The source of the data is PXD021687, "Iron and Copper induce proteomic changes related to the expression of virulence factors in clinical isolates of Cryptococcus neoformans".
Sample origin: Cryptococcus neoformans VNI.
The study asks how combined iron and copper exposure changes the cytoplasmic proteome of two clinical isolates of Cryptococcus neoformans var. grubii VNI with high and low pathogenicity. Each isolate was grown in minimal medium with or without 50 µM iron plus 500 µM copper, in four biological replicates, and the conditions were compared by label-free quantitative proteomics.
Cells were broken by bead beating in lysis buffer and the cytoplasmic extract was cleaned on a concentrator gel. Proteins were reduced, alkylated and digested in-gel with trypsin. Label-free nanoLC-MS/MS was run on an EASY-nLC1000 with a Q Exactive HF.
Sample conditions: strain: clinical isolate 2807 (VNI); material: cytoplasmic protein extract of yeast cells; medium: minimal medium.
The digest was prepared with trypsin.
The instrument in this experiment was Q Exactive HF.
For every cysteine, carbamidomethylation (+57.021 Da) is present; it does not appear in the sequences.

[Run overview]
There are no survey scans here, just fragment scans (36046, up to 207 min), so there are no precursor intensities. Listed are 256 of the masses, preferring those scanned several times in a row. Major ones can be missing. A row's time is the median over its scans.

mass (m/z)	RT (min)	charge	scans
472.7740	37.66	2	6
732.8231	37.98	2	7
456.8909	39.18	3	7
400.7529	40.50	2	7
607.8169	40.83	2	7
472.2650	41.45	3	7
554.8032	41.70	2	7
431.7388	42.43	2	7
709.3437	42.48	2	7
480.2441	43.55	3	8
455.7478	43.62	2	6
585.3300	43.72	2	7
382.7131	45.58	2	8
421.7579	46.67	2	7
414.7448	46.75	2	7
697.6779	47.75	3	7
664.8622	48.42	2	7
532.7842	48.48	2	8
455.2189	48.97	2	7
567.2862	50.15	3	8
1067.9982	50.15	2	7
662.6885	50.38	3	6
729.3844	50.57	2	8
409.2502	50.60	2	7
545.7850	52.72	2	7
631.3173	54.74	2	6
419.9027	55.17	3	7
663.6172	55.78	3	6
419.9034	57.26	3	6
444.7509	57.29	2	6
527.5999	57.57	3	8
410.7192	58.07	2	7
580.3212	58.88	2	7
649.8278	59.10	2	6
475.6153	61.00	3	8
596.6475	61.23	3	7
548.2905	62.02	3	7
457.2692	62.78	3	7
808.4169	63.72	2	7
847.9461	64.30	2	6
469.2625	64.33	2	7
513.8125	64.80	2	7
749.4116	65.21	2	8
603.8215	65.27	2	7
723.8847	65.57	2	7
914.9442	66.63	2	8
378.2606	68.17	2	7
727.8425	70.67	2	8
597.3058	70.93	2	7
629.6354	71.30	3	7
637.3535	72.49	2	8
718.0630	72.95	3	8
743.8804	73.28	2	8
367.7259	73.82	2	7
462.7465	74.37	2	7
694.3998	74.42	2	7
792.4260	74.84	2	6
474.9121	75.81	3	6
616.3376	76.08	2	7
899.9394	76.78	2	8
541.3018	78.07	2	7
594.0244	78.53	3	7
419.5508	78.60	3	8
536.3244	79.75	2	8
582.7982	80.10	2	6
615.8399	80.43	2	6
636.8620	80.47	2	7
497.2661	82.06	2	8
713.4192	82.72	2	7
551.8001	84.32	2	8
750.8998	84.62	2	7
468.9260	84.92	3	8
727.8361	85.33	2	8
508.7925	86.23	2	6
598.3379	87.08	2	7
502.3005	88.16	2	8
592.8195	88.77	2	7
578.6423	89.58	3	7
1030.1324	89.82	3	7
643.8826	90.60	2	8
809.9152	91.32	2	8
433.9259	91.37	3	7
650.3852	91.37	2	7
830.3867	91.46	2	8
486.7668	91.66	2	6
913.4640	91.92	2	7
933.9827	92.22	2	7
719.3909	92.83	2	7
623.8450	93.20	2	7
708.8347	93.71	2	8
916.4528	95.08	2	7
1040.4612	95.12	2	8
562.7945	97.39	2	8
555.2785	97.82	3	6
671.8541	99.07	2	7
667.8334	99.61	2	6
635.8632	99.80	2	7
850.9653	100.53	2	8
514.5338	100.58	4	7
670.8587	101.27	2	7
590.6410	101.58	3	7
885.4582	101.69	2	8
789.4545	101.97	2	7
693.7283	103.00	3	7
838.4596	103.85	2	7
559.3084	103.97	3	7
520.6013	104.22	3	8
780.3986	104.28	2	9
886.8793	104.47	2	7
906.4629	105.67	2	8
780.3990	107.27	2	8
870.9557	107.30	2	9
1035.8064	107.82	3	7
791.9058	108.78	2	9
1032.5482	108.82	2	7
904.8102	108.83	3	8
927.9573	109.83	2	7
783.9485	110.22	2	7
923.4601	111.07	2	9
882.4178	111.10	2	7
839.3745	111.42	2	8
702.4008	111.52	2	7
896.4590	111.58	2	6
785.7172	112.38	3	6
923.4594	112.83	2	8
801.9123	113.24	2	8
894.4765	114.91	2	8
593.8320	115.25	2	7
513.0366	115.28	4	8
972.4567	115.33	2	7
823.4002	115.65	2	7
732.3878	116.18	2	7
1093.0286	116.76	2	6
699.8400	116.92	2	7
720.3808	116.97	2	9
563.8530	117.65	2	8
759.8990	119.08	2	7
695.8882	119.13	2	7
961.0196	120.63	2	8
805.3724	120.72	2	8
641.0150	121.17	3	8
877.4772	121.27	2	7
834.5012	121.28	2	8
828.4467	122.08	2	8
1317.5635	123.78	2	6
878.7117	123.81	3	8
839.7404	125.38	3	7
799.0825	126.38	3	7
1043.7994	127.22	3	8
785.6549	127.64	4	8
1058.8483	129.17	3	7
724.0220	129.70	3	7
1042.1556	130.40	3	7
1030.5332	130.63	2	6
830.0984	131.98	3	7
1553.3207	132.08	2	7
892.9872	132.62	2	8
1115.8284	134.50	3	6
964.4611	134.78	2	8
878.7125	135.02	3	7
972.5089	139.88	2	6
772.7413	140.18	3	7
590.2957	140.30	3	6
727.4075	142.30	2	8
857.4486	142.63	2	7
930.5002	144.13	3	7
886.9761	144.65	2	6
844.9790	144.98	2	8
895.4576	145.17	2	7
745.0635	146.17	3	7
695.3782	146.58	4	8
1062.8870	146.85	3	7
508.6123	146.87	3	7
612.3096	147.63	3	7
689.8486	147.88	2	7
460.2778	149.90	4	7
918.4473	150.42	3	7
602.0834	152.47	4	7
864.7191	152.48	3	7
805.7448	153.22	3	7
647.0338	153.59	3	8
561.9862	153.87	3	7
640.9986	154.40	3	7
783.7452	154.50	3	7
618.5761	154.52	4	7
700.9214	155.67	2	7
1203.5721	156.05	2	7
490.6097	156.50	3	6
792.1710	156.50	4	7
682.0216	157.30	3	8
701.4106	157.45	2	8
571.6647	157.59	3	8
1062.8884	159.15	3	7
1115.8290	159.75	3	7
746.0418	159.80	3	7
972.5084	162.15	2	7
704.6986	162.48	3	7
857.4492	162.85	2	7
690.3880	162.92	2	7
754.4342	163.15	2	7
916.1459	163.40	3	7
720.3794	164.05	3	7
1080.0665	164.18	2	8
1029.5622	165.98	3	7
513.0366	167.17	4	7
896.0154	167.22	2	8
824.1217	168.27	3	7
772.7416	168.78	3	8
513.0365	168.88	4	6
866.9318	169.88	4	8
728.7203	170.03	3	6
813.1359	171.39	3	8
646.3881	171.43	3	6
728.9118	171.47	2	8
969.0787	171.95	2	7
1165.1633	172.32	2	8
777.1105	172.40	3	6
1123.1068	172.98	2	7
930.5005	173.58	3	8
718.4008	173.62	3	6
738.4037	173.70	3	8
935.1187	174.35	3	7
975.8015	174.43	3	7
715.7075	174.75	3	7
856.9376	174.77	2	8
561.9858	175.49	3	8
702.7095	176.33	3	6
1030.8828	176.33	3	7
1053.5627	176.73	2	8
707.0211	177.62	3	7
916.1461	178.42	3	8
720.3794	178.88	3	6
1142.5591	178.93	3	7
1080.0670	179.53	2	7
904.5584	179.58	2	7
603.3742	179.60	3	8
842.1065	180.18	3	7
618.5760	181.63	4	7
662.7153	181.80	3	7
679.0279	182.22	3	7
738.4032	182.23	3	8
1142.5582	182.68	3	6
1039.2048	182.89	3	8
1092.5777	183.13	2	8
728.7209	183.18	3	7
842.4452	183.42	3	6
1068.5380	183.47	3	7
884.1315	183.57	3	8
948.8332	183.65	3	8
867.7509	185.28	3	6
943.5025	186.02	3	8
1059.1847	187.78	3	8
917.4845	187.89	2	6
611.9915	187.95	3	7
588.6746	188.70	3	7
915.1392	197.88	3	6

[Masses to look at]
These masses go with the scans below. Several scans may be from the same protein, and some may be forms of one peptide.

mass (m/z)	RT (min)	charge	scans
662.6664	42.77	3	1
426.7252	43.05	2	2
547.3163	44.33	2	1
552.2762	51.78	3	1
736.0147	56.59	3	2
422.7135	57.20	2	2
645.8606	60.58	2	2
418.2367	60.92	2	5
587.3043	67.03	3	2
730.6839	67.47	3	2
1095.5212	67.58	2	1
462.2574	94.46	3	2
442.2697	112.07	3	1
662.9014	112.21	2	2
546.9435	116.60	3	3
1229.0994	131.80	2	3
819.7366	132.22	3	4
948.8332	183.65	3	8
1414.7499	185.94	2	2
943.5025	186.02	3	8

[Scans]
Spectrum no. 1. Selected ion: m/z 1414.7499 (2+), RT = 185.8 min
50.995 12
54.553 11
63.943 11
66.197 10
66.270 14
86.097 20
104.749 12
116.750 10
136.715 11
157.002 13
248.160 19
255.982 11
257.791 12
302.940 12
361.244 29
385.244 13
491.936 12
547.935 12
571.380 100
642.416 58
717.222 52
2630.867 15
What each peak is: 248.160 = y2, 361.244 = y3, 571.380 = y5, 642.416 = y6, 385.244 = b4, 86.097 = imm L/I
Top hit: GTIIMNLLSDAAQSQTWNEIAPLITK
Posterior probability: 60%
Could also be: none found
Protein: Ketol-acid reductoisomerase, mitochondrial (CNAG_05725, J9VP67), if the peptide is right

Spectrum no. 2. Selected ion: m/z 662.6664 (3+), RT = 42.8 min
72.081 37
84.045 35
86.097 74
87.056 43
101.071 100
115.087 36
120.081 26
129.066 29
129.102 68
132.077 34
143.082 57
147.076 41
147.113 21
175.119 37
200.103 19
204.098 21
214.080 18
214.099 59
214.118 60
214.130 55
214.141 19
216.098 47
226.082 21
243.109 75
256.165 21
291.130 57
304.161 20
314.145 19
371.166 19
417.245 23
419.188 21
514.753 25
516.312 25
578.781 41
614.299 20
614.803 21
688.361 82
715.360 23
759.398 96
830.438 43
What each peak is: 175.119 = y1, 304.161 = y2, 417.245 = y3, 516.312 = y4, 688.361 = y6, 759.398 = y7, 830.438 = y8, 143.082 = b2, 256.165 = b3, 715.360 = b7, 514.753 = b10++, 578.781 = b11++, 614.299 = b12++, 115.087 = a2, 129.066 = internal AG, 200.103 = internal AQ, 243.109 = internal QN, 314.145 = internal AQN, 371.166 = internal QNQ, 72.081 = imm V, 84.045 = imm E-H2O, 86.097 = imm L/I, 87.056 = imm N, 101.071 = imm Q, 614.803 = b12++ M+1
Top hit: AALKDSEAQNQAAGDVIER
Posterior probability: 99%
Could also be: none found
Protein: Methylthioribose-1-phosphate isomerase (MRI1, J9VTX2)

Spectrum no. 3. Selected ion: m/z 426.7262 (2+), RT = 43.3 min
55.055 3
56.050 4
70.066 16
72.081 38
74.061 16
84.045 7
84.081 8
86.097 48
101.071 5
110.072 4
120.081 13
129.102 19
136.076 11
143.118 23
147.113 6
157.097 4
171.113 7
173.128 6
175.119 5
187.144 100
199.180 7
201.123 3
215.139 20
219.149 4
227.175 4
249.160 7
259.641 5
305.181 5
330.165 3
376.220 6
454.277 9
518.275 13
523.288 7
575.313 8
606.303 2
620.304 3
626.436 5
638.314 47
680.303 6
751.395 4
What each peak is: 147.113 = y1, 305.181 = y3, 376.220 = y4, 523.288 = y5, 638.314 = y6, 751.395 = y7, 215.139 = b2, 330.165 = b3, 129.102 = y1-H2O, 620.304 = y6-H2O, 74.061 = a1, 187.144 = a2, 84.081 = imm K-NH3, 86.097 = imm L/I, 120.081 = imm F
Top hit: TLDFAGTK
Posterior probability: 99%
Could also be: none found
Protein: Ketol-acid reductoisomerase, mitochondrial (CNAG_05725, J9VP67)

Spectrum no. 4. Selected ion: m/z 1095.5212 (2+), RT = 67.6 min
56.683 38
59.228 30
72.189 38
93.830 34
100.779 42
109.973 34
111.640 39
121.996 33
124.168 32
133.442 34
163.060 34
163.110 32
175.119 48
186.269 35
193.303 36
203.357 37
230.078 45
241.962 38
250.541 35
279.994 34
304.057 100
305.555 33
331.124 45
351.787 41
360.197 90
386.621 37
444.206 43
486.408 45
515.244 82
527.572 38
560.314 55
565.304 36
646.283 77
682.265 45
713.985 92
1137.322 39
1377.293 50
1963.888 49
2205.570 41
What each peak is: 175.119 = y1, 360.197 = y3, 560.314 = y5, 230.078 = b2, 331.124 = b3, 444.206 = b4, 515.244 = b5, 646.283 = b6
Top hit: NDTLAMIGYGSQGHGQSLNAR
Posterior probability: 90%
Could also be: none found
Protein: Ketol-acid reductoisomerase, mitochondrial (CNAG_05725, J9VP67)

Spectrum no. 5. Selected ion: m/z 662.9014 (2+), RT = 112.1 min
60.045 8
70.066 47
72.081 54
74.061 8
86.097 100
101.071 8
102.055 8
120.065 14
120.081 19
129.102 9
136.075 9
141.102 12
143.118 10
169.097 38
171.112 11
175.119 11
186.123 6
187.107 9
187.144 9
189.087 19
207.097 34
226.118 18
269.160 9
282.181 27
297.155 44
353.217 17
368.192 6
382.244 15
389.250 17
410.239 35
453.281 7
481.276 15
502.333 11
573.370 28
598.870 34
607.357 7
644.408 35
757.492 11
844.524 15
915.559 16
What each peak is: 175.119 = y1, 389.250 = y3, 502.333 = y4, 573.370 = y5, 644.408 = y6, 757.492 = y7, 844.524 = y8, 915.559 = y9, 598.870 = y12++, 226.118 = b3, 297.155 = b4, 410.239 = b5, 481.276 = b6, 101.071 = a2, 269.160 = a4, 382.244 = a5, 453.281 = a6, 141.102 = internal AP-CO, 169.097 = internal AP, 282.181 = internal PAI, 353.217 = internal APAI, 60.045 = imm S, 70.066 = imm P, 74.061 = imm T, 86.097 = imm L/I
Top hit: GAPAIASLAALTLR
Posterior probability: 99%
Could also be: none found
Protein: Methylthioribose-1-phosphate isomerase (MRI1, J9VTX2)

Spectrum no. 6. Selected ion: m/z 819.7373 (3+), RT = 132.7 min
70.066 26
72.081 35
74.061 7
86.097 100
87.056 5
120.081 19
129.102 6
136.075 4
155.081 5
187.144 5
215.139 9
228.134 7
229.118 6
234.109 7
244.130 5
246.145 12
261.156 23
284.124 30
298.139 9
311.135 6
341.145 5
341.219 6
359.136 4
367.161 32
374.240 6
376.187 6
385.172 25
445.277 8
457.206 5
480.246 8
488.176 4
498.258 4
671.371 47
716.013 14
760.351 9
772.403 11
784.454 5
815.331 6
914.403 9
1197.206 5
What each peak is: 74.061 = y1++, 261.156 = y2, 374.240 = y3, 445.277 = y4, 671.371 = y6, 784.454 = y7, 772.403 = y14++, 457.206 = b4, 815.331 = b7, 914.403 = b8, 129.102 = y1-H2O, 244.130 = y2-NH3, 311.135 = b3-NH3, 155.081 = internal PG, 187.144 = internal TL-CO, 215.139 = internal TL, 228.134 = internal IN, 229.118 = internal DI, 284.124 = internal PGE, 298.139 = internal PEA, 359.136 = internal DGW, 376.187 = internal LFD, 385.172 = internal PGET, 488.176 = internal EDGW, 498.258 = internal PGETL, 70.066 = imm P, 72.081 = imm V, 86.097 = imm L/I, 87.056 = imm N, 120.081 = imm F
Top hit: QAQEDGWVPGETLFDIPEAINK
Posterior probability: 90%
Could also be: none found
Protein: Ketol-acid reductoisomerase, mitochondrial (CNAG_05725, J9VP67)

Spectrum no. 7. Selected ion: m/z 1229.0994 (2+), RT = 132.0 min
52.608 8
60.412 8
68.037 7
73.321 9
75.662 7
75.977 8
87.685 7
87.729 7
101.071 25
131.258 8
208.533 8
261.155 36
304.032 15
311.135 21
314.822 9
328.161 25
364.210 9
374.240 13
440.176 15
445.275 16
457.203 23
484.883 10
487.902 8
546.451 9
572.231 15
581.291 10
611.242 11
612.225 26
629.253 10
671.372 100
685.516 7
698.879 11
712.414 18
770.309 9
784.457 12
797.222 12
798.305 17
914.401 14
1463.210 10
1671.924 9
The same neutral mass as scan 6, at another charge. Shared peaks include scan 6's b4, b8, y2, y3, y4, y6 and y7.
What each peak is: 261.155 = y2, 374.240 = y3, 445.275 = y4, 671.372 = y6, 784.457 = y7, 328.161 = b3, 457.203 = b4, 572.231 = b5, 629.253 = b6, 914.401 = b8, 311.135 = b3-NH3, 440.176 = b4-NH3, 611.242 = b6-H2O, 612.225 = b6-NH3, 798.305 = b7-NH3, 101.071 = a1
Top hit: QAQEDGWVPGETLFDIPEAINK
Posterior probability: 90%
Could also be: none found
Protein: Ketol-acid reductoisomerase, mitochondrial (CNAG_05725, J9VP67)

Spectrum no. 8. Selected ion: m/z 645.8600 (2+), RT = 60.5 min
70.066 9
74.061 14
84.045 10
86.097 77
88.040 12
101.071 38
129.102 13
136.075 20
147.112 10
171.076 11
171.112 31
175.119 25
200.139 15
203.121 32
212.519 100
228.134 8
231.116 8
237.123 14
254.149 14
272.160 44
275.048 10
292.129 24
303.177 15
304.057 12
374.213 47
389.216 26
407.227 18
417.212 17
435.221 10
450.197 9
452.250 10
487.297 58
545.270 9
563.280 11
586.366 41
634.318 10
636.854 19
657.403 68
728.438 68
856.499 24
What each peak is: 175.119 = y1, 303.177 = y2, 374.213 = y3, 487.297 = y4, 586.366 = y5, 657.403 = y6, 728.438 = y7, 856.499 = y8, 171.112 = b2, 272.160 = b3, 435.221 = b4, 563.280 = b5, 634.318 = b6, 254.149 = b3-H2O, 417.212 = b4-H2O, 545.270 = b5-H2O, 407.227 = a4, 636.854 = prec-H2O++, 292.129 = internal YQ, 450.197 = internal GTYQ, 74.061 = imm T, 84.045 = imm Q-NH3, 86.097 = imm L/I, 101.071 = imm Q, 136.075 = imm Y
Top hit: IGTYQAAVLAQR
Posterior probability: 99%
Could also be: none found
Protein: Methylthioribose-1-phosphate isomerase (MRI1, J9VTX2)

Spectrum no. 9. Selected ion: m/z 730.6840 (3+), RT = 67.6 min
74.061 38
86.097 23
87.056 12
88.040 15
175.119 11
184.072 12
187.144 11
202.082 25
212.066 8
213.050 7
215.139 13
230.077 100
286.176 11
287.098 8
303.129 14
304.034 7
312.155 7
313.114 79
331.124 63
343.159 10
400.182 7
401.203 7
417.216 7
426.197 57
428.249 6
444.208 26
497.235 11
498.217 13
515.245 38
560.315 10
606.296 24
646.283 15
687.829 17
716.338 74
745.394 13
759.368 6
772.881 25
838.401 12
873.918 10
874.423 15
The same neutral mass as scan 4, in a different charge state and at about the same time. Shared peaks include scan 4's b2, b3, b4, b5, b6, y1 and y5.
What each peak is: 175.119 = y1, 560.315 = y5, 745.394 = y7, 606.296 = y12++, 687.829 = y13++, 716.338 = y14++, 772.881 = y15++, 838.401 = y16++, 873.918 = y17++, 230.077 = b2, 331.124 = b3, 444.208 = b4, 515.245 = b5, 646.283 = b6, 759.368 = b7, 212.066 = b2-H2O, 213.050 = b2-NH3, 313.114 = b3-H2O, 426.197 = b4-H2O, 497.235 = b5-H2O, 498.217 = b5-NH3, 87.056 = a1, 202.082 = a2, 303.129 = a3, 187.144 = internal TL-CO, 215.139 = internal TL, 286.176 = internal TLA, 401.203 = internal DTLA, 417.216 = internal TLAM, 74.061 = imm T, 86.097 = imm L/I, 88.040 = imm D, 874.423 = y17++ M+1
Top hit: NDTLAMIGYGSQGHGQSLNAR
Posterior probability: 99%
Could also be: none found
Protein: Ketol-acid reductoisomerase, mitochondrial (CNAG_05725, J9VP67)

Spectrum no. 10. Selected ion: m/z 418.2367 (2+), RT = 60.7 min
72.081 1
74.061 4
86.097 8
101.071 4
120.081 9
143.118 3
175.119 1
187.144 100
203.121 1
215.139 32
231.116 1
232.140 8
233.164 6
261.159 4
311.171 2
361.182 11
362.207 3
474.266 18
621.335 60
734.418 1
What each peak is: 175.119 = y1, 232.140 = y2, 361.182 = y3, 474.266 = y4, 621.335 = y5, 311.171 = y5++, 734.418 = y6, 215.139 = b2, 362.207 = b3, 74.061 = a1, 187.144 = a2, 233.164 = internal LF-CO, 261.159 = internal LF, 86.097 = imm L/I, 120.081 = imm F
Top hit: TLFLEGR
Posterior probability: 99%
Could also be: none found
Protein: Ketol-acid reductoisomerase, mitochondrial (CNAG_05725, J9VP67)

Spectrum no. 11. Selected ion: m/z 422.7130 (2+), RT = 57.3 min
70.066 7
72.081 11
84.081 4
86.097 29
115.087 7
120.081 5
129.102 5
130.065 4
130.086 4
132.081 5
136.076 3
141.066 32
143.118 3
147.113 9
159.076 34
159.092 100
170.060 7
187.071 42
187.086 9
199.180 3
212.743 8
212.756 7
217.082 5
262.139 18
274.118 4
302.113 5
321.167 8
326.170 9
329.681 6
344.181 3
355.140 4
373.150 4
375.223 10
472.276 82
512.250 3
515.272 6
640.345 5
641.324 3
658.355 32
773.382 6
What each peak is: 147.113 = y1, 262.139 = y2, 375.223 = y3, 472.276 = y4, 658.355 = y5, 329.681 = y5++, 773.382 = y6, 187.071 = b2, 373.150 = b3, 129.102 = y1-H2O, 130.086 = y1-NH3, 640.345 = y5-H2O, 641.324 = y5-NH3, 321.167 = y5-NH3++, 355.140 = b3-H2O, 159.076 = a2, 274.118 = internal DW-CO, 302.113 = internal DW, 326.170 = internal PLD, 512.250 = internal DWPL, 70.066 = imm P, 84.081 = imm K-NH3, 86.097 = imm L/I, 159.092 = imm W
Top hit: ADWPLDK
Posterior probability: 99%
Could also be: none found
Protein: Ketol-acid reductoisomerase, mitochondrial (CNAG_05725, J9VP67)

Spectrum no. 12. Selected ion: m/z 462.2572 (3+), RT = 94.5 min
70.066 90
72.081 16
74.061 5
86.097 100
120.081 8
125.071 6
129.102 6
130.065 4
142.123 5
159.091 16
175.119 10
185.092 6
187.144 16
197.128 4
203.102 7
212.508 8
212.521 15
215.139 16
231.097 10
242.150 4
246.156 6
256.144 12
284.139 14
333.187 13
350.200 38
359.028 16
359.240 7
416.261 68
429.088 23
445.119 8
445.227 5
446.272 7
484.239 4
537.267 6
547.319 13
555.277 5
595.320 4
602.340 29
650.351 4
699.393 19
What each peak is: no assignments
Top hit: none found

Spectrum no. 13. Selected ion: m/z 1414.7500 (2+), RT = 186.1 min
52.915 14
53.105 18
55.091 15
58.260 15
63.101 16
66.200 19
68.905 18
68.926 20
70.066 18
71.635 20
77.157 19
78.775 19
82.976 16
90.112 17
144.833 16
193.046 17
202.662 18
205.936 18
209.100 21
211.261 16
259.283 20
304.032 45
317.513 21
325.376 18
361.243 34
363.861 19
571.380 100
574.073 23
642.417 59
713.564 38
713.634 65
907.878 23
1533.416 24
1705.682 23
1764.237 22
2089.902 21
What each peak is: 361.243 = y3, 571.380 = y5, 642.417 = y6, 70.066 = imm P
Top hit: GTIIMNLLSDAAQSQTWNEIAPLITK
Posterior probability: 60%
Could also be: none found
Protein: Ketol-acid reductoisomerase, mitochondrial (CNAG_05725, J9VP67), if the peptide is right

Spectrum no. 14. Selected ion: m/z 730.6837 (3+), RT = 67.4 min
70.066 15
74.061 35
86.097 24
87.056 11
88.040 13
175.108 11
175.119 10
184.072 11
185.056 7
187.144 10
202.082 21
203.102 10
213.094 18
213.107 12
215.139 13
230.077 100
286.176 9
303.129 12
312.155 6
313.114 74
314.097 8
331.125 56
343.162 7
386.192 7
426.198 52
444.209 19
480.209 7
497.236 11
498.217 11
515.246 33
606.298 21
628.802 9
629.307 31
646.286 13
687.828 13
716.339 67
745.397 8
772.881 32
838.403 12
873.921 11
The same precursor as scan 9 and at about the same time. Recurring here: that scan's y1, y7, y12++, y13++, y14++, y15++, y16++ and y17++.
What each peak is: 175.119 = y1, 745.397 = y7, 606.298 = y12++, 687.828 = y13++, 716.339 = y14++, 772.881 = y15++, 838.403 = y16++, 873.921 = y17++, 230.077 = b2, 331.125 = b3, 444.209 = b4, 515.246 = b5, 646.286 = b6, 313.114 = b3-H2O, 314.097 = b3-NH3, 426.198 = b4-H2O, 497.236 = b5-H2O, 498.217 = b5-NH3, 87.056 = a1, 202.082 = a2, 303.129 = a3, 187.144 = internal TL-CO, 215.139 = internal TL, 286.176 = internal TLA, 74.061 = imm T, 86.097 = imm L/I, 88.040 = imm D
Top hit: NDTLAMIGYGSQGHGQSLNAR
Posterior probability: 99%
Could also be: none found
Protein: Ketol-acid reductoisomerase, mitochondrial (CNAG_05725, J9VP67)

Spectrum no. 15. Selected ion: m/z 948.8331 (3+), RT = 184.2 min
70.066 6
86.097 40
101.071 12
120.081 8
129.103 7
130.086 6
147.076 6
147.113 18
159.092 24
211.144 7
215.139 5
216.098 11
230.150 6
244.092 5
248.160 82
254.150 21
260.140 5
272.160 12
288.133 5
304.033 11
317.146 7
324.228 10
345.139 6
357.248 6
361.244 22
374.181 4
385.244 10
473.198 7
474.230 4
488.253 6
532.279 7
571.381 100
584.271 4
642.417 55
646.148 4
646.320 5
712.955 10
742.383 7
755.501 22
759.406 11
What each peak is: 147.113 = y1, 248.160 = y2, 361.244 = y3, 571.381 = y5, 642.417 = y6, 755.501 = y7, 272.160 = b3, 385.244 = b4, 532.279 = b5, 646.320 = b6, 759.406 = b7, 129.103 = y1-H2O, 130.086 = y1-NH3, 230.150 = y2-H2O, 254.150 = b3-H2O, 742.383 = b7-NH3, 357.248 = a4, 211.144 = internal PL, 215.139 = internal TI, 216.098 = internal QS, 244.092 = internal NE, 260.140 = internal TW-CO, 288.133 = internal TW, 317.146 = internal SQT, 324.228 = internal PLI, 345.139 = internal SDAA, 488.253 = internal IIM[Oxidation]N, 70.066 = imm P, 86.097 = imm L/I, 101.071 = imm Q, 159.092 = imm W
Top hit: GTIIM[Oxidation]NLLSDAAQSQTWNEIAPLITK
Posterior probability: 90%
Could also be: none found
Protein: Ketol-acid reductoisomerase, mitochondrial (CNAG_05725, J9VP67)

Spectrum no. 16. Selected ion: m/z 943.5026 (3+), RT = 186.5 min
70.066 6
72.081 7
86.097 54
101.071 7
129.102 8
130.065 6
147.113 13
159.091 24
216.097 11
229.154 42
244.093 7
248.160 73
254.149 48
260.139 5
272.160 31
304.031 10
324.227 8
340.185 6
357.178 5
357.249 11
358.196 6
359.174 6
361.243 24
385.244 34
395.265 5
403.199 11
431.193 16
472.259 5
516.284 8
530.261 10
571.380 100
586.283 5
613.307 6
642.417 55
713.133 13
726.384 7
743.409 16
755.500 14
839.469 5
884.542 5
Relative to scan 15, the neutral mass is about 15.99 Da lighter. The peaks in common include that scan's b3, b4, y1, y2, y3, y5, y6 and y7. Moved by the same mass: that scan's b5 to 516.284, b7 to 743.409.
What each peak is: 147.113 = y1, 248.160 = y2, 361.243 = y3, 571.380 = y5, 642.417 = y6, 755.500 = y7, 884.542 = y8, 272.160 = b3, 385.244 = b4, 516.284 = b5, 743.409 = b7, 129.102 = y1-H2O, 229.154 = y4-NH3++, 254.149 = b3-H2O, 726.384 = b7-NH3, 839.469 = b8-NH3, 357.249 = a4, 216.097 = internal QS, 244.093 = internal NE, 324.227 = internal PLI, 357.178 = internal NEI, 359.174 = internal IMN, 395.265 = internal IAPL, 472.259 = internal IIMN, 70.066 = imm P, 86.097 = imm L/I, 101.071 = imm Q, 159.091 = imm W
Top hit: GTIIMNLLSDAAQSQTWNEIAPLITK
Posterior probability: 90%
Could also be: none found
Protein: Ketol-acid reductoisomerase, mitochondrial (CNAG_05725, J9VP67)

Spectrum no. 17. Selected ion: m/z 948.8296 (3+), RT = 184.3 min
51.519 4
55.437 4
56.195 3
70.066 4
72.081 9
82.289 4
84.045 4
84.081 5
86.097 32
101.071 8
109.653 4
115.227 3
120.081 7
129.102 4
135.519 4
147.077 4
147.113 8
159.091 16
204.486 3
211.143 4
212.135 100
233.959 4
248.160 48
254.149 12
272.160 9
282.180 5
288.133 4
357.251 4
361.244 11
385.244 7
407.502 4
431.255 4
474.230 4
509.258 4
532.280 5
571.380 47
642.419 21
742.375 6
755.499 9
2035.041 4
Same precursor as scan 15 and at about the same time. Recurring here: that scan's b4, b5, y1, y2, y3, y5, y6 and y7.
What each peak is: 147.113 = y1, 248.160 = y2, 361.244 = y3, 571.380 = y5, 642.419 = y6, 755.499 = y7, 272.160 = b3, 385.244 = b4, 532.280 = b5, 129.102 = y1-H2O, 254.149 = b3-H2O, 742.375 = b7-NH3, 357.251 = a4, 211.143 = internal PL, 282.180 = internal IAP, 288.133 = internal TW, 70.066 = imm P, 84.045 = imm E-H2O, 84.081 = imm K-NH3, 86.097 = imm L/I, 101.071 = imm Q, 159.091 = imm W
Top hit: GTIIM[Oxidation]NLLSDAAQSQTWNEIAPLITK
Posterior probability: 90%
Could also be: none found
Protein: Ketol-acid reductoisomerase, mitochondrial (CNAG_05725, J9VP67)

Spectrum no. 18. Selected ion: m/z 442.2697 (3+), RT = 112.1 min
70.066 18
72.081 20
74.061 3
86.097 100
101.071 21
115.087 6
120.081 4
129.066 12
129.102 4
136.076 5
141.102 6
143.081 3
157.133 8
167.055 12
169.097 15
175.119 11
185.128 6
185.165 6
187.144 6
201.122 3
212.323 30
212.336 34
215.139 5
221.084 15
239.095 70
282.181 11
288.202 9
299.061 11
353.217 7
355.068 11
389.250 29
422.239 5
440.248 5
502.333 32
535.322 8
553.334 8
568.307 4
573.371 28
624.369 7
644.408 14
The same neutral mass as scan 5, at another charge and at about the same time. Recurring here: that scan's y1, y3, y4, y5 and y6.
What each peak is: 175.119 = y1, 288.202 = y2, 389.250 = y3, 502.333 = y4, 573.371 = y5, 644.408 = y6, 129.066 = b2, 568.307 = b7, 101.071 = a2, 115.087 = internal AA-CO, 141.102 = internal AP-CO, 143.081 = internal AA, 157.133 = internal AI-CO, 169.097 = internal AP, 185.128 = internal AI, 187.144 = internal LT-CO, 201.122 = internal SL, 215.139 = internal LT, 282.181 = internal PAI, 353.217 = internal APAI, 440.248 = internal PAIAS, 553.334 = internal PAIASL, 70.066 = imm P, 74.061 = imm T, 86.097 = imm L/I
Top hit: GAPAIASLAALTLR
Posterior probability: 99%
Could also be: none found
Protein: Methylthioribose-1-phosphate isomerase (MRI1, J9VTX2)

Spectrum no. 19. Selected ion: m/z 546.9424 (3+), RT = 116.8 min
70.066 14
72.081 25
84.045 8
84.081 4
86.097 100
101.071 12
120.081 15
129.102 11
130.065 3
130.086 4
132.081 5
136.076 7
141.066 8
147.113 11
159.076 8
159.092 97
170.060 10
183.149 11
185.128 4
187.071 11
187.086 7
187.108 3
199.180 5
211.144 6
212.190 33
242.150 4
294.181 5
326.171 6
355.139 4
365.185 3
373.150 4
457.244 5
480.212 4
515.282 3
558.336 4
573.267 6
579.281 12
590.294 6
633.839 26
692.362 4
Against scan 11, this peptide measures about 794.39 Da heavier. The peaks in common include that scan's b2, b3 and y1.
What each peak is: 147.113 = y1, 294.181 = y2, 457.244 = y3, 633.839 = y10++, 187.071 = b2, 373.150 = b3, 129.102 = y1-H2O, 130.086 = y1-NH3, 355.139 = b3-H2O, 159.076 = a2, 183.149 = internal PL-CO, 211.144 = internal PL, 242.150 = internal LQ, 326.171 = internal PLD, 70.066 = imm P, 84.045 = imm Q-NH3, 84.081 = imm K-NH3, 86.097 = imm L/I, 101.071 = imm Q, 120.081 = imm F, 136.076 = imm Y, 159.092 = imm W
Top hit: ADWPLDKLQDYFK
Posterior probability: 90%
Could also be: none found
Protein: Ketol-acid reductoisomerase, mitochondrial (CNAG_05725, J9VP67)

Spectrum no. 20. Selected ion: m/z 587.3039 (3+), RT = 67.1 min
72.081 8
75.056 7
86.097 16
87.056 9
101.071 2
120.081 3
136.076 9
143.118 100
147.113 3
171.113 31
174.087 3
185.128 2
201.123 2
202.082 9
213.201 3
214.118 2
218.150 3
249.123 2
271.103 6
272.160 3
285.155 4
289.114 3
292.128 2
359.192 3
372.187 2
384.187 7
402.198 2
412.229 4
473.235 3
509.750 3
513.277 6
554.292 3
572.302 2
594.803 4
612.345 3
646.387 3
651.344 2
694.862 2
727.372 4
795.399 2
What each peak is: 147.113 = y1, 218.150 = y2, 412.229 = y4, 513.277 = y5, 612.345 = y6, 727.372 = y7, 509.750 = y9++, 594.803 = y11++, 651.344 = y12++, 694.862 = y13++, 795.399 = y15++, 171.113 = b2, 285.155 = b3, 372.187 = b4, 572.302 = b6, 201.123 = y2-NH3, 554.292 = b6-H2O, 143.118 = a2, 174.087 = internal NS-CO, 185.128 = internal IA, 202.082 = internal NS, 271.103 = internal NSS-H2O, 272.160 = internal SIA, 289.114 = internal NSS, 292.128 = internal YQ, 359.192 = internal SSIA, 402.198 = internal INSS, 72.081 = imm V, 86.097 = imm L/I, 87.056 = imm N, 101.071 = imm Q, 136.076 = imm Y
Top hit: GINSSIAVYQDVTGHAK
Posterior probability: 99%
Could also be: none found
Protein: Ketol-acid reductoisomerase, mitochondrial (CNAG_05725, J9VP67)

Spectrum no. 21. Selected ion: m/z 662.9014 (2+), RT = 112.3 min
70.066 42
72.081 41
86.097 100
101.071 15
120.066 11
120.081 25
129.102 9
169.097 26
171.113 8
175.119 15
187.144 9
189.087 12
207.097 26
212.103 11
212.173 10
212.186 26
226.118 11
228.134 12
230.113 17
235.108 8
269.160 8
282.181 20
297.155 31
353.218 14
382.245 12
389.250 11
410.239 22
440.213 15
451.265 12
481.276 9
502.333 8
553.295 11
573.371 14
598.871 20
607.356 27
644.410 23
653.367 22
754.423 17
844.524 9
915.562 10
Same precursor as scan 5 and at about the same time. The peaks in common include scan 5's y1, y3, y4, y5, y6, y8, y9 and y12++.
What each peak is: 175.119 = y1, 389.250 = y3, 502.333 = y4, 573.371 = y5, 644.410 = y6, 844.524 = y8, 915.562 = y9, 598.871 = y12++, 226.118 = b3, 297.155 = b4, 410.239 = b5, 481.276 = b6, 101.071 = a2, 269.160 = a4, 382.245 = a5, 169.097 = internal AP, 282.181 = internal PAI, 353.218 = internal APAI, 70.066 = imm P, 86.097 = imm L/I
Top hit: GAPAIASLAALTLR
Posterior probability: 99%
Could also be: none found
Protein: Methylthioribose-1-phosphate isomerase (MRI1, J9VTX2)

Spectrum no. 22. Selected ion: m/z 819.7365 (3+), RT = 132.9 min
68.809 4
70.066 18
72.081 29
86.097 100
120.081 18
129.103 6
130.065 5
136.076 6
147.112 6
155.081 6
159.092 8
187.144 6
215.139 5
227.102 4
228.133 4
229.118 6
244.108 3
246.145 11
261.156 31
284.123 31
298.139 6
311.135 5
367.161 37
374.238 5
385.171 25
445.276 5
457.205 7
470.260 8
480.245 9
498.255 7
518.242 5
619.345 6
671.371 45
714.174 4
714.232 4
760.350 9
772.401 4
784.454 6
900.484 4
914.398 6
Same precursor as scan 6 and at about the same time. Recurring here: scan 6's b4, b8, y2, y3, y4, y6, y7 and y14++.
What each peak is: 147.112 = y1, 261.156 = y2, 374.238 = y3, 445.276 = y4, 671.371 = y6, 784.454 = y7, 772.401 = y14++, 457.205 = b4, 914.398 = b8, 129.103 = y1-H2O, 311.135 = b3-NH3, 155.081 = internal PG, 187.144 = internal TL-CO, 215.139 = internal TL, 227.102 = internal PE, 228.133 = internal IN, 229.118 = internal DI, 244.108 = internal GW, 284.123 = internal PGE, 298.139 = internal PEA, 385.171 = internal PGET, 498.255 = internal PGETL, 70.066 = imm P, 72.081 = imm V, 86.097 = imm L/I, 120.081 = imm F, 159.092 = imm W
Top hit: QAQEDGWVPGETLFDIPEAINK
Posterior probability: 90%
Could also be: none found
Protein: Ketol-acid reductoisomerase, mitochondrial (CNAG_05725, J9VP67)

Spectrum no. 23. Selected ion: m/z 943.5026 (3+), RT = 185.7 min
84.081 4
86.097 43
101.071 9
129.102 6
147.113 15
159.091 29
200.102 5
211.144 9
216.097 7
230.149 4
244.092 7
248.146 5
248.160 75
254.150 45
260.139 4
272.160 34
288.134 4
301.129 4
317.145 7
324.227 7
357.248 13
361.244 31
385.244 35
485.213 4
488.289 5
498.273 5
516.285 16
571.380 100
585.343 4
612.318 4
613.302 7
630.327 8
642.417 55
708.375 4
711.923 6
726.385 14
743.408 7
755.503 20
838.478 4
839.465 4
Same precursor as scan 16. Shared peaks include that scan's b5, b7, y1, y2, y3, y5, y6 and y7.
What each peak is: 147.113 = y1, 248.160 = y2, 361.244 = y3, 571.380 = y5, 642.417 = y6, 755.503 = y7, 272.160 = b3, 385.244 = b4, 516.285 = b5, 630.327 = b6, 743.408 = b7, 129.102 = y1-H2O, 230.149 = y2-H2O, 254.150 = b3-H2O, 498.273 = b5-H2O, 612.318 = b6-H2O, 613.302 = b6-NH3, 726.385 = b7-NH3, 838.478 = b8-H2O, 839.465 = b8-NH3, 357.248 = a4, 488.289 = a5, 200.102 = internal AQ, 211.144 = internal PL, 216.097 = internal QS, 244.092 = internal NE, 260.139 = internal TW-CO, 288.134 = internal TW, 301.129 = internal WN, 317.145 = internal SQT, 324.227 = internal PLI, 84.081 = imm K-NH3, 86.097 = imm L/I, 101.071 = imm Q, 159.091 = imm W
Top hit: GTIIMNLLSDAAQSQTWNEIAPLITK
Posterior probability: 90%
Could also be: none found
Protein: Ketol-acid reductoisomerase, mitochondrial (CNAG_05725, J9VP67)

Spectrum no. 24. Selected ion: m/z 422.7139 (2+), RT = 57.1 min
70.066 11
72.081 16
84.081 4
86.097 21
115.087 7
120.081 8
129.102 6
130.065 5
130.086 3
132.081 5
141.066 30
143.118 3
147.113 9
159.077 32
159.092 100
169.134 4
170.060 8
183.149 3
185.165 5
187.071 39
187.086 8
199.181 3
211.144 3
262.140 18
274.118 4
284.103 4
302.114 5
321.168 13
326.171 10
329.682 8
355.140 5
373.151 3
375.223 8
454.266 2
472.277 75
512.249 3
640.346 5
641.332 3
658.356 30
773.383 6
Same precursor as scan 11 and at about the same time. Recurring here: scan 11's b3, y1, y2, y3, y4, y5, y5++ and y6.
What each peak is: 147.113 = y1, 262.140 = y2, 375.223 = y3, 472.277 = y4, 658.356 = y5, 329.682 = y5++, 773.383 = y6, 187.071 = b2, 373.151 = b3, 129.102 = y1-H2O, 130.086 = y1-NH3, 454.266 = y4-H2O, 640.346 = y5-H2O, 641.332 = y5-NH3, 321.168 = y5-NH3++, 355.140 = b3-H2O, 159.077 = a2, 183.149 = internal PL-CO, 211.144 = internal PL, 274.118 = internal DW-CO, 302.114 = internal DW, 326.171 = internal PLD, 512.249 = internal DWPL, 70.066 = imm P, 84.081 = imm K-NH3, 86.097 = imm L/I, 159.092 = imm W
Top hit: ADWPLDK
Posterior probability: 99%
Could also be: none found
Protein: Ketol-acid reductoisomerase, mitochondrial (CNAG_05725, J9VP67)

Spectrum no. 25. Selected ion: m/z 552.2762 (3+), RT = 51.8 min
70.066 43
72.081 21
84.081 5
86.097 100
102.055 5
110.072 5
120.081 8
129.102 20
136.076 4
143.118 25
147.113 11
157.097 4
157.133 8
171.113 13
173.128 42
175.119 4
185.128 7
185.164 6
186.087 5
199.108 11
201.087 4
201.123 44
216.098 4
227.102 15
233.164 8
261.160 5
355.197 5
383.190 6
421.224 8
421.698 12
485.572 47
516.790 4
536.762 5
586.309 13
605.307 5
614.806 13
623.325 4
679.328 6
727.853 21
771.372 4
What each peak is: 175.119 = y1, 586.309 = y4, 536.762 = y9++, 614.806 = y11++, 679.328 = y12++, 727.853 = y13++, 485.572 = y13+++, 771.372 = y14++, 201.123 = b2, 173.128 = a2, 129.102 = internal GV-CO, 157.097 = internal GV, 199.108 = internal PE-CO, 227.102 = internal PE, 383.190 = internal PEGV, 70.066 = imm P, 72.081 = imm V, 84.081 = imm K-NH3, 86.097 = imm L/I, 102.055 = imm E
Top hit: ISPEGVGEGDKPWQR
Posterior probability: 99%
Could also be: none found
Protein: Methylthioribose-1-phosphate isomerase (MRI1, J9VTX2)

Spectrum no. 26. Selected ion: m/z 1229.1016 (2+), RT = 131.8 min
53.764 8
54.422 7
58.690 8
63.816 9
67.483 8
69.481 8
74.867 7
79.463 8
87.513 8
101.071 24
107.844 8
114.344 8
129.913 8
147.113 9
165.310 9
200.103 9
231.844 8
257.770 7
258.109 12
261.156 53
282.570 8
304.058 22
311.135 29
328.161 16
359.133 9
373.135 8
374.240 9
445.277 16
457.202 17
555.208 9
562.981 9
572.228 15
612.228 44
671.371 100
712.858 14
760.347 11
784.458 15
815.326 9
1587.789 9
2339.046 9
Same neutral mass as scan 22, in a different charge state. Recurring here: that scan's b4, y1, y2, y3, y4, y6 and y7.
What each peak is: 147.113 = y1, 261.156 = y2, 374.240 = y3, 445.277 = y4, 671.371 = y6, 784.458 = y7, 200.103 = b2, 328.161 = b3, 457.202 = b4, 572.228 = b5, 815.326 = b7, 311.135 = b3-NH3, 555.208 = b5-NH3, 612.228 = b6-NH3, 101.071 = a1, 258.109 = internal QE, 359.133 = internal DGW, 373.135 = internal QED
Top hit: QAQEDGWVPGETLFDIPEAINK
Posterior probability: 99%
Could also be: none found
Protein: Ketol-acid reductoisomerase, mitochondrial (CNAG_05725, J9VP67)

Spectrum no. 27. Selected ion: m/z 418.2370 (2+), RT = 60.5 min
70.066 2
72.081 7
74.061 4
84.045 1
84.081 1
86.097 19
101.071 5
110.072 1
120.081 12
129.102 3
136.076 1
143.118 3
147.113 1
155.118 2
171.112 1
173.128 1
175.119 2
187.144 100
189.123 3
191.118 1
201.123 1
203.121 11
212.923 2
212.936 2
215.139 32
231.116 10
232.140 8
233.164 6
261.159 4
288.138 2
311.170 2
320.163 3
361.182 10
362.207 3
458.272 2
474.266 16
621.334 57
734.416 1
Same precursor as scan 10 and at about the same time. Shared peaks include scan 10's b3, y1, y2, y3, y4, y5, y5++ and y6.
What each peak is: 175.119 = y1, 232.140 = y2, 361.182 = y3, 474.266 = y4, 621.334 = y5, 311.170 = y5++, 734.416 = y6, 215.139 = b2, 362.207 = b3, 74.061 = a1, 187.144 = a2, 233.164 = internal LF-CO, 261.159 = internal LF, 84.045 = imm E-H2O, 86.097 = imm L/I, 120.081 = imm F
Top hit: TLFLEGR
Posterior probability: 99%
Could also be: none found
Protein: Ketol-acid reductoisomerase, mitochondrial (CNAG_05725, J9VP67)

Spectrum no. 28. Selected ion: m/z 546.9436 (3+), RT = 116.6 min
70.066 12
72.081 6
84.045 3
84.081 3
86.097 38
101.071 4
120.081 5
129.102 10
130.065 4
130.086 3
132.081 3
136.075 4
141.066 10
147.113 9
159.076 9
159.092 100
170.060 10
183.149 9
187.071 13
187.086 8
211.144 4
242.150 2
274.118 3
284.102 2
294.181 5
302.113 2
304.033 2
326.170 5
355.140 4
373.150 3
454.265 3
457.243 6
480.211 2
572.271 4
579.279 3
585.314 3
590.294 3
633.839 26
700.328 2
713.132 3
Same precursor as scan 19 and at about the same time. The peaks in common include that scan's b2, b3, y1, y2, y3 and y10++.
What each peak is: 147.113 = y1, 294.181 = y2, 457.243 = y3, 572.271 = y4, 700.328 = y5, 585.314 = y9++, 633.839 = y10++, 187.071 = b2, 373.150 = b3, 129.102 = y1-H2O, 130.086 = y1-NH3, 355.140 = b3-H2O, 159.076 = a2, 183.149 = internal PL-CO, 211.144 = internal PL, 242.150 = internal LQ, 274.118 = internal DW-CO, 302.113 = internal DW, 326.170 = internal PLD, 454.265 = internal PLDK, 70.066 = imm P, 84.045 = imm Q-NH3, 84.081 = imm K-NH3, 86.097 = imm L/I, 101.071 = imm Q, 120.081 = imm F, 136.075 = imm Y, 159.092 = imm W
Top hit: ADWPLDKLQDYFK
Posterior probability: 99%
Could also be: none found
Protein: Ketol-acid reductoisomerase, mitochondrial (CNAG_05725, J9VP67)

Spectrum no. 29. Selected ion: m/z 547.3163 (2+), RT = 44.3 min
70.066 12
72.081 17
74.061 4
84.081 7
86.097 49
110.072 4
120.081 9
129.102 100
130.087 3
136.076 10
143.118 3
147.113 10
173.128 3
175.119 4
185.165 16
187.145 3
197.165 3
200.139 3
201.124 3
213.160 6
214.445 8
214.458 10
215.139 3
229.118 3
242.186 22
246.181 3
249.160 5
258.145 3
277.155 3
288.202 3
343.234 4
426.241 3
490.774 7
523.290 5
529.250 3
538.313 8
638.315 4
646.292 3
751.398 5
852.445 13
Relative to scan 3, the neutral mass is about 241.18 Da heavier. Shared peaks include scan 3's y1, y5, y6 and y7.
What each peak is: 147.113 = y1, 523.290 = y5, 638.315 = y6, 751.398 = y7, 852.445 = y8, 490.774 = y9++, 242.186 = b2, 343.234 = b3, 129.102 = y1-H2O, 130.087 = y1-NH3, 538.313 = prec-H2O++, 74.061 = imm T, 84.081 = imm K-NH3, 86.097 = imm L/I, 120.081 = imm F
Top hit: IKTLDFAGTK
Posterior probability: 99%
Could also be: none found
Protein: Ketol-acid reductoisomerase, mitochondrial (CNAG_05725, J9VP67)

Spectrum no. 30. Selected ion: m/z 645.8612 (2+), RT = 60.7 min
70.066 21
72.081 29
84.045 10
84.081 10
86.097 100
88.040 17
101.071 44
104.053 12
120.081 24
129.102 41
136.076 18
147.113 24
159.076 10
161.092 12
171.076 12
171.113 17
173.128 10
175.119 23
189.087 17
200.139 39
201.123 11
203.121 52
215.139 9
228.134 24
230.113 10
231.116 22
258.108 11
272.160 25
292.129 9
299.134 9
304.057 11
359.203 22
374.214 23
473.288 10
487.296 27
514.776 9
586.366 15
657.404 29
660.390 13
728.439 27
The same precursor as scan 8 and at about the same time. Shared peaks include scan 8's b2, b3, y1, y3, y4, y5, y6 and y7.
What each peak is: 175.119 = y1, 374.214 = y3, 487.296 = y4, 586.366 = y5, 657.404 = y6, 728.439 = y7, 171.113 = b2, 272.160 = b3, 72.081 = imm V, 84.045 = imm Q-NH3, 86.097 = imm L/I, 101.071 = imm Q, 136.076 = imm Y
Top hit: IGTYQAAVLAQR
Posterior probability: 99%
Could also be: none found
Protein: Methylthioribose-1-phosphate isomerase (MRI1, J9VTX2)

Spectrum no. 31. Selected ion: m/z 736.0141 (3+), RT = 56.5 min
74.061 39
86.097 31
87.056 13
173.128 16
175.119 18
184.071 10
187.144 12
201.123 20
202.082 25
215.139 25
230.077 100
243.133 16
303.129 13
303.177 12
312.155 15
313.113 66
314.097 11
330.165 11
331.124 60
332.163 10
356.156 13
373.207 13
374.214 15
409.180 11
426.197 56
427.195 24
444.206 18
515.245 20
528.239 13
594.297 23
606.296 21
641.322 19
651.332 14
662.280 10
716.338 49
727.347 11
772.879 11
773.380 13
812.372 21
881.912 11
Relative to scan 9, this peptide measures about 15.99 Da heavier. Shared peaks include that scan's b2, b3, b4, b5, y1, y12++, y14++ and y15++. Moved by the same mass, divided by the ion's charge: scan 9's b6 to 662.280, y17++ to 881.912.
What each peak is: 175.119 = y1, 606.296 = y12++, 716.338 = y14++, 772.879 = y15++, 881.912 = y17++, 230.077 = b2, 331.124 = b3, 444.206 = b4, 515.245 = b5, 662.280 = b6, 313.113 = b3-H2O, 314.097 = b3-NH3, 426.197 = b4-H2O, 87.056 = a1, 202.082 = a2, 303.129 = a3, 173.128 = internal SL-CO, 187.144 = internal TL-CO, 201.123 = internal SL, 215.139 = internal TL, 312.155 = internal DTL-H2O, 330.165 = internal DTL, 332.163 = internal LAM[Oxidation], 74.061 = imm T, 86.097 = imm L/I, 773.380 = y15++ M+1
Top hit: NDTLAM[Oxidation]IGYGSQGHGQSLNAR
Posterior probability: 90%
Could also be: none found
Protein: Ketol-acid reductoisomerase, mitochondrial (CNAG_05725, J9VP67)

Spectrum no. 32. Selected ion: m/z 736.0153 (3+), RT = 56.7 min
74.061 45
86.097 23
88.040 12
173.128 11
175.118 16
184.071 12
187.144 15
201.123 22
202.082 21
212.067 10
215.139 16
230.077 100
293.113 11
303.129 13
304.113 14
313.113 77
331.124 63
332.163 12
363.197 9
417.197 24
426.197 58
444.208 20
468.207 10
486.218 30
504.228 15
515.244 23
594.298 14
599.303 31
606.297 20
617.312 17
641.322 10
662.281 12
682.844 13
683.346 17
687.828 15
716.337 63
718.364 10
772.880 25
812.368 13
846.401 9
Same precursor as scan 31 and at about the same time. The peaks in common include that scan's b3, b4, b5, b6, y1, y12++, y14++ and y15++.
What each peak is: 175.118 = y1, 606.297 = y12++, 687.828 = y13++, 716.337 = y14++, 772.880 = y15++, 846.401 = y16++, 230.077 = b2, 331.124 = b3, 444.208 = b4, 515.244 = b5, 662.281 = b6, 212.067 = b2-H2O, 313.113 = b3-H2O, 426.197 = b4-H2O, 202.082 = a2, 303.129 = a3, 173.128 = internal SL-CO, 187.144 = internal TL-CO, 201.123 = internal SL, 215.139 = internal TL, 332.163 = internal LAM[Oxidation], 74.061 = imm T, 86.097 = imm L/I, 88.040 = imm D
Top hit: NDTLAM[Oxidation]IGYGSQGHGQSLNAR
Posterior probability: 90%
Could also be: none found
Protein: Ketol-acid reductoisomerase, mitochondrial (CNAG_05725, J9VP67)

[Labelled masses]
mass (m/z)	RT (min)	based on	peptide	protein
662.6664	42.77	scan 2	AALKDSEAQNQAAGDVIER	MRI1
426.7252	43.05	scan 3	TLDFAGTK	Ketol-acid reductoisomerase, mitochondrial (J9VP67)
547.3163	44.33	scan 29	IKTLDFAGTK	Ketol-acid reductoisomerase, mitochondrial (J9VP67)
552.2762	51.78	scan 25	ISPEGVGEGDKPWQR	MRI1
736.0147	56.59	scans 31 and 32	NDTLAM[Oxidation]IGYGSQGHGQSLNAR	Ketol-acid reductoisomerase, mitochondrial (J9VP67)
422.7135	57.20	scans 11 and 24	ADWPLDK	Ketol-acid reductoisomerase, mitochondrial (J9VP67)
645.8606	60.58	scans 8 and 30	IGTYQAAVLAQR	MRI1
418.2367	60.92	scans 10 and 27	TLFLEGR	Ketol-acid reductoisomerase, mitochondrial (J9VP67)
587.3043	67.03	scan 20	GINSSIAVYQDVTGHAK	Ketol-acid reductoisomerase, mitochondrial (J9VP67)
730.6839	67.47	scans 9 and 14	NDTLAMIGYGSQGHGQSLNAR	Ketol-acid reductoisomerase, mitochondrial (J9VP67)
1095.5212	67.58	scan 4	NDTLAMIGYGSQGHGQSLNAR	Ketol-acid reductoisomerase, mitochondrial (J9VP67)
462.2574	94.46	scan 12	unknown	-
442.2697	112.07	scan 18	GAPAIASLAALTLR	MRI1
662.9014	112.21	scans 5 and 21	GAPAIASLAALTLR	MRI1
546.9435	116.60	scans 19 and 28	ADWPLDKLQDYFK	Ketol-acid reductoisomerase, mitochondrial (J9VP67)
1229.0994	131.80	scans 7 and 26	QAQEDGWVPGETLFDIPEAINK	Ketol-acid reductoisomerase, mitochondrial (J9VP67)
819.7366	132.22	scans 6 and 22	QAQEDGWVPGETLFDIPEAINK	Ketol-acid reductoisomerase, mitochondrial (J9VP67)
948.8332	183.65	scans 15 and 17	GTIIM[Oxidation]NLLSDAAQSQTWNEIAPLITK	Ketol-acid reductoisomerase, mitochondrial (J9VP67)
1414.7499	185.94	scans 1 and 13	GTIIMNLLSDAAQSQTWNEIAPLITK (uncertain)	Ketol-acid reductoisomerase, mitochondrial (J9VP67), if the peptide is right
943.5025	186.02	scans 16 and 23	GTIIMNLLSDAAQSQTWNEIAPLITK	Ketol-acid reductoisomerase, mitochondrial (J9VP67)

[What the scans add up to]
- Scans 2, 5, 8, 18, 21, 25 and 30: 4 peptides of Methylthioribose-1-phosphate isomerase (MRI1, J9VTX2). These scans cover residues 61-74, 123-141, 277-288 and 340-354 of its 393 residues.
- Scans 3, 4, 6, 7, 9, 10, 11, 14, 15, 16, 17, 19, 20, 22, 23, 24, 26, 27, 28, 29, 31 and 32: 9 peptides of Ketol-acid reductoisomerase, mitochondrial (CNAG_05725, J9VP67). These scans cover residues 50-59, 66-99, 118-165 and 207-230 of its 401 residues. Scans 1 and 13 may belong here too.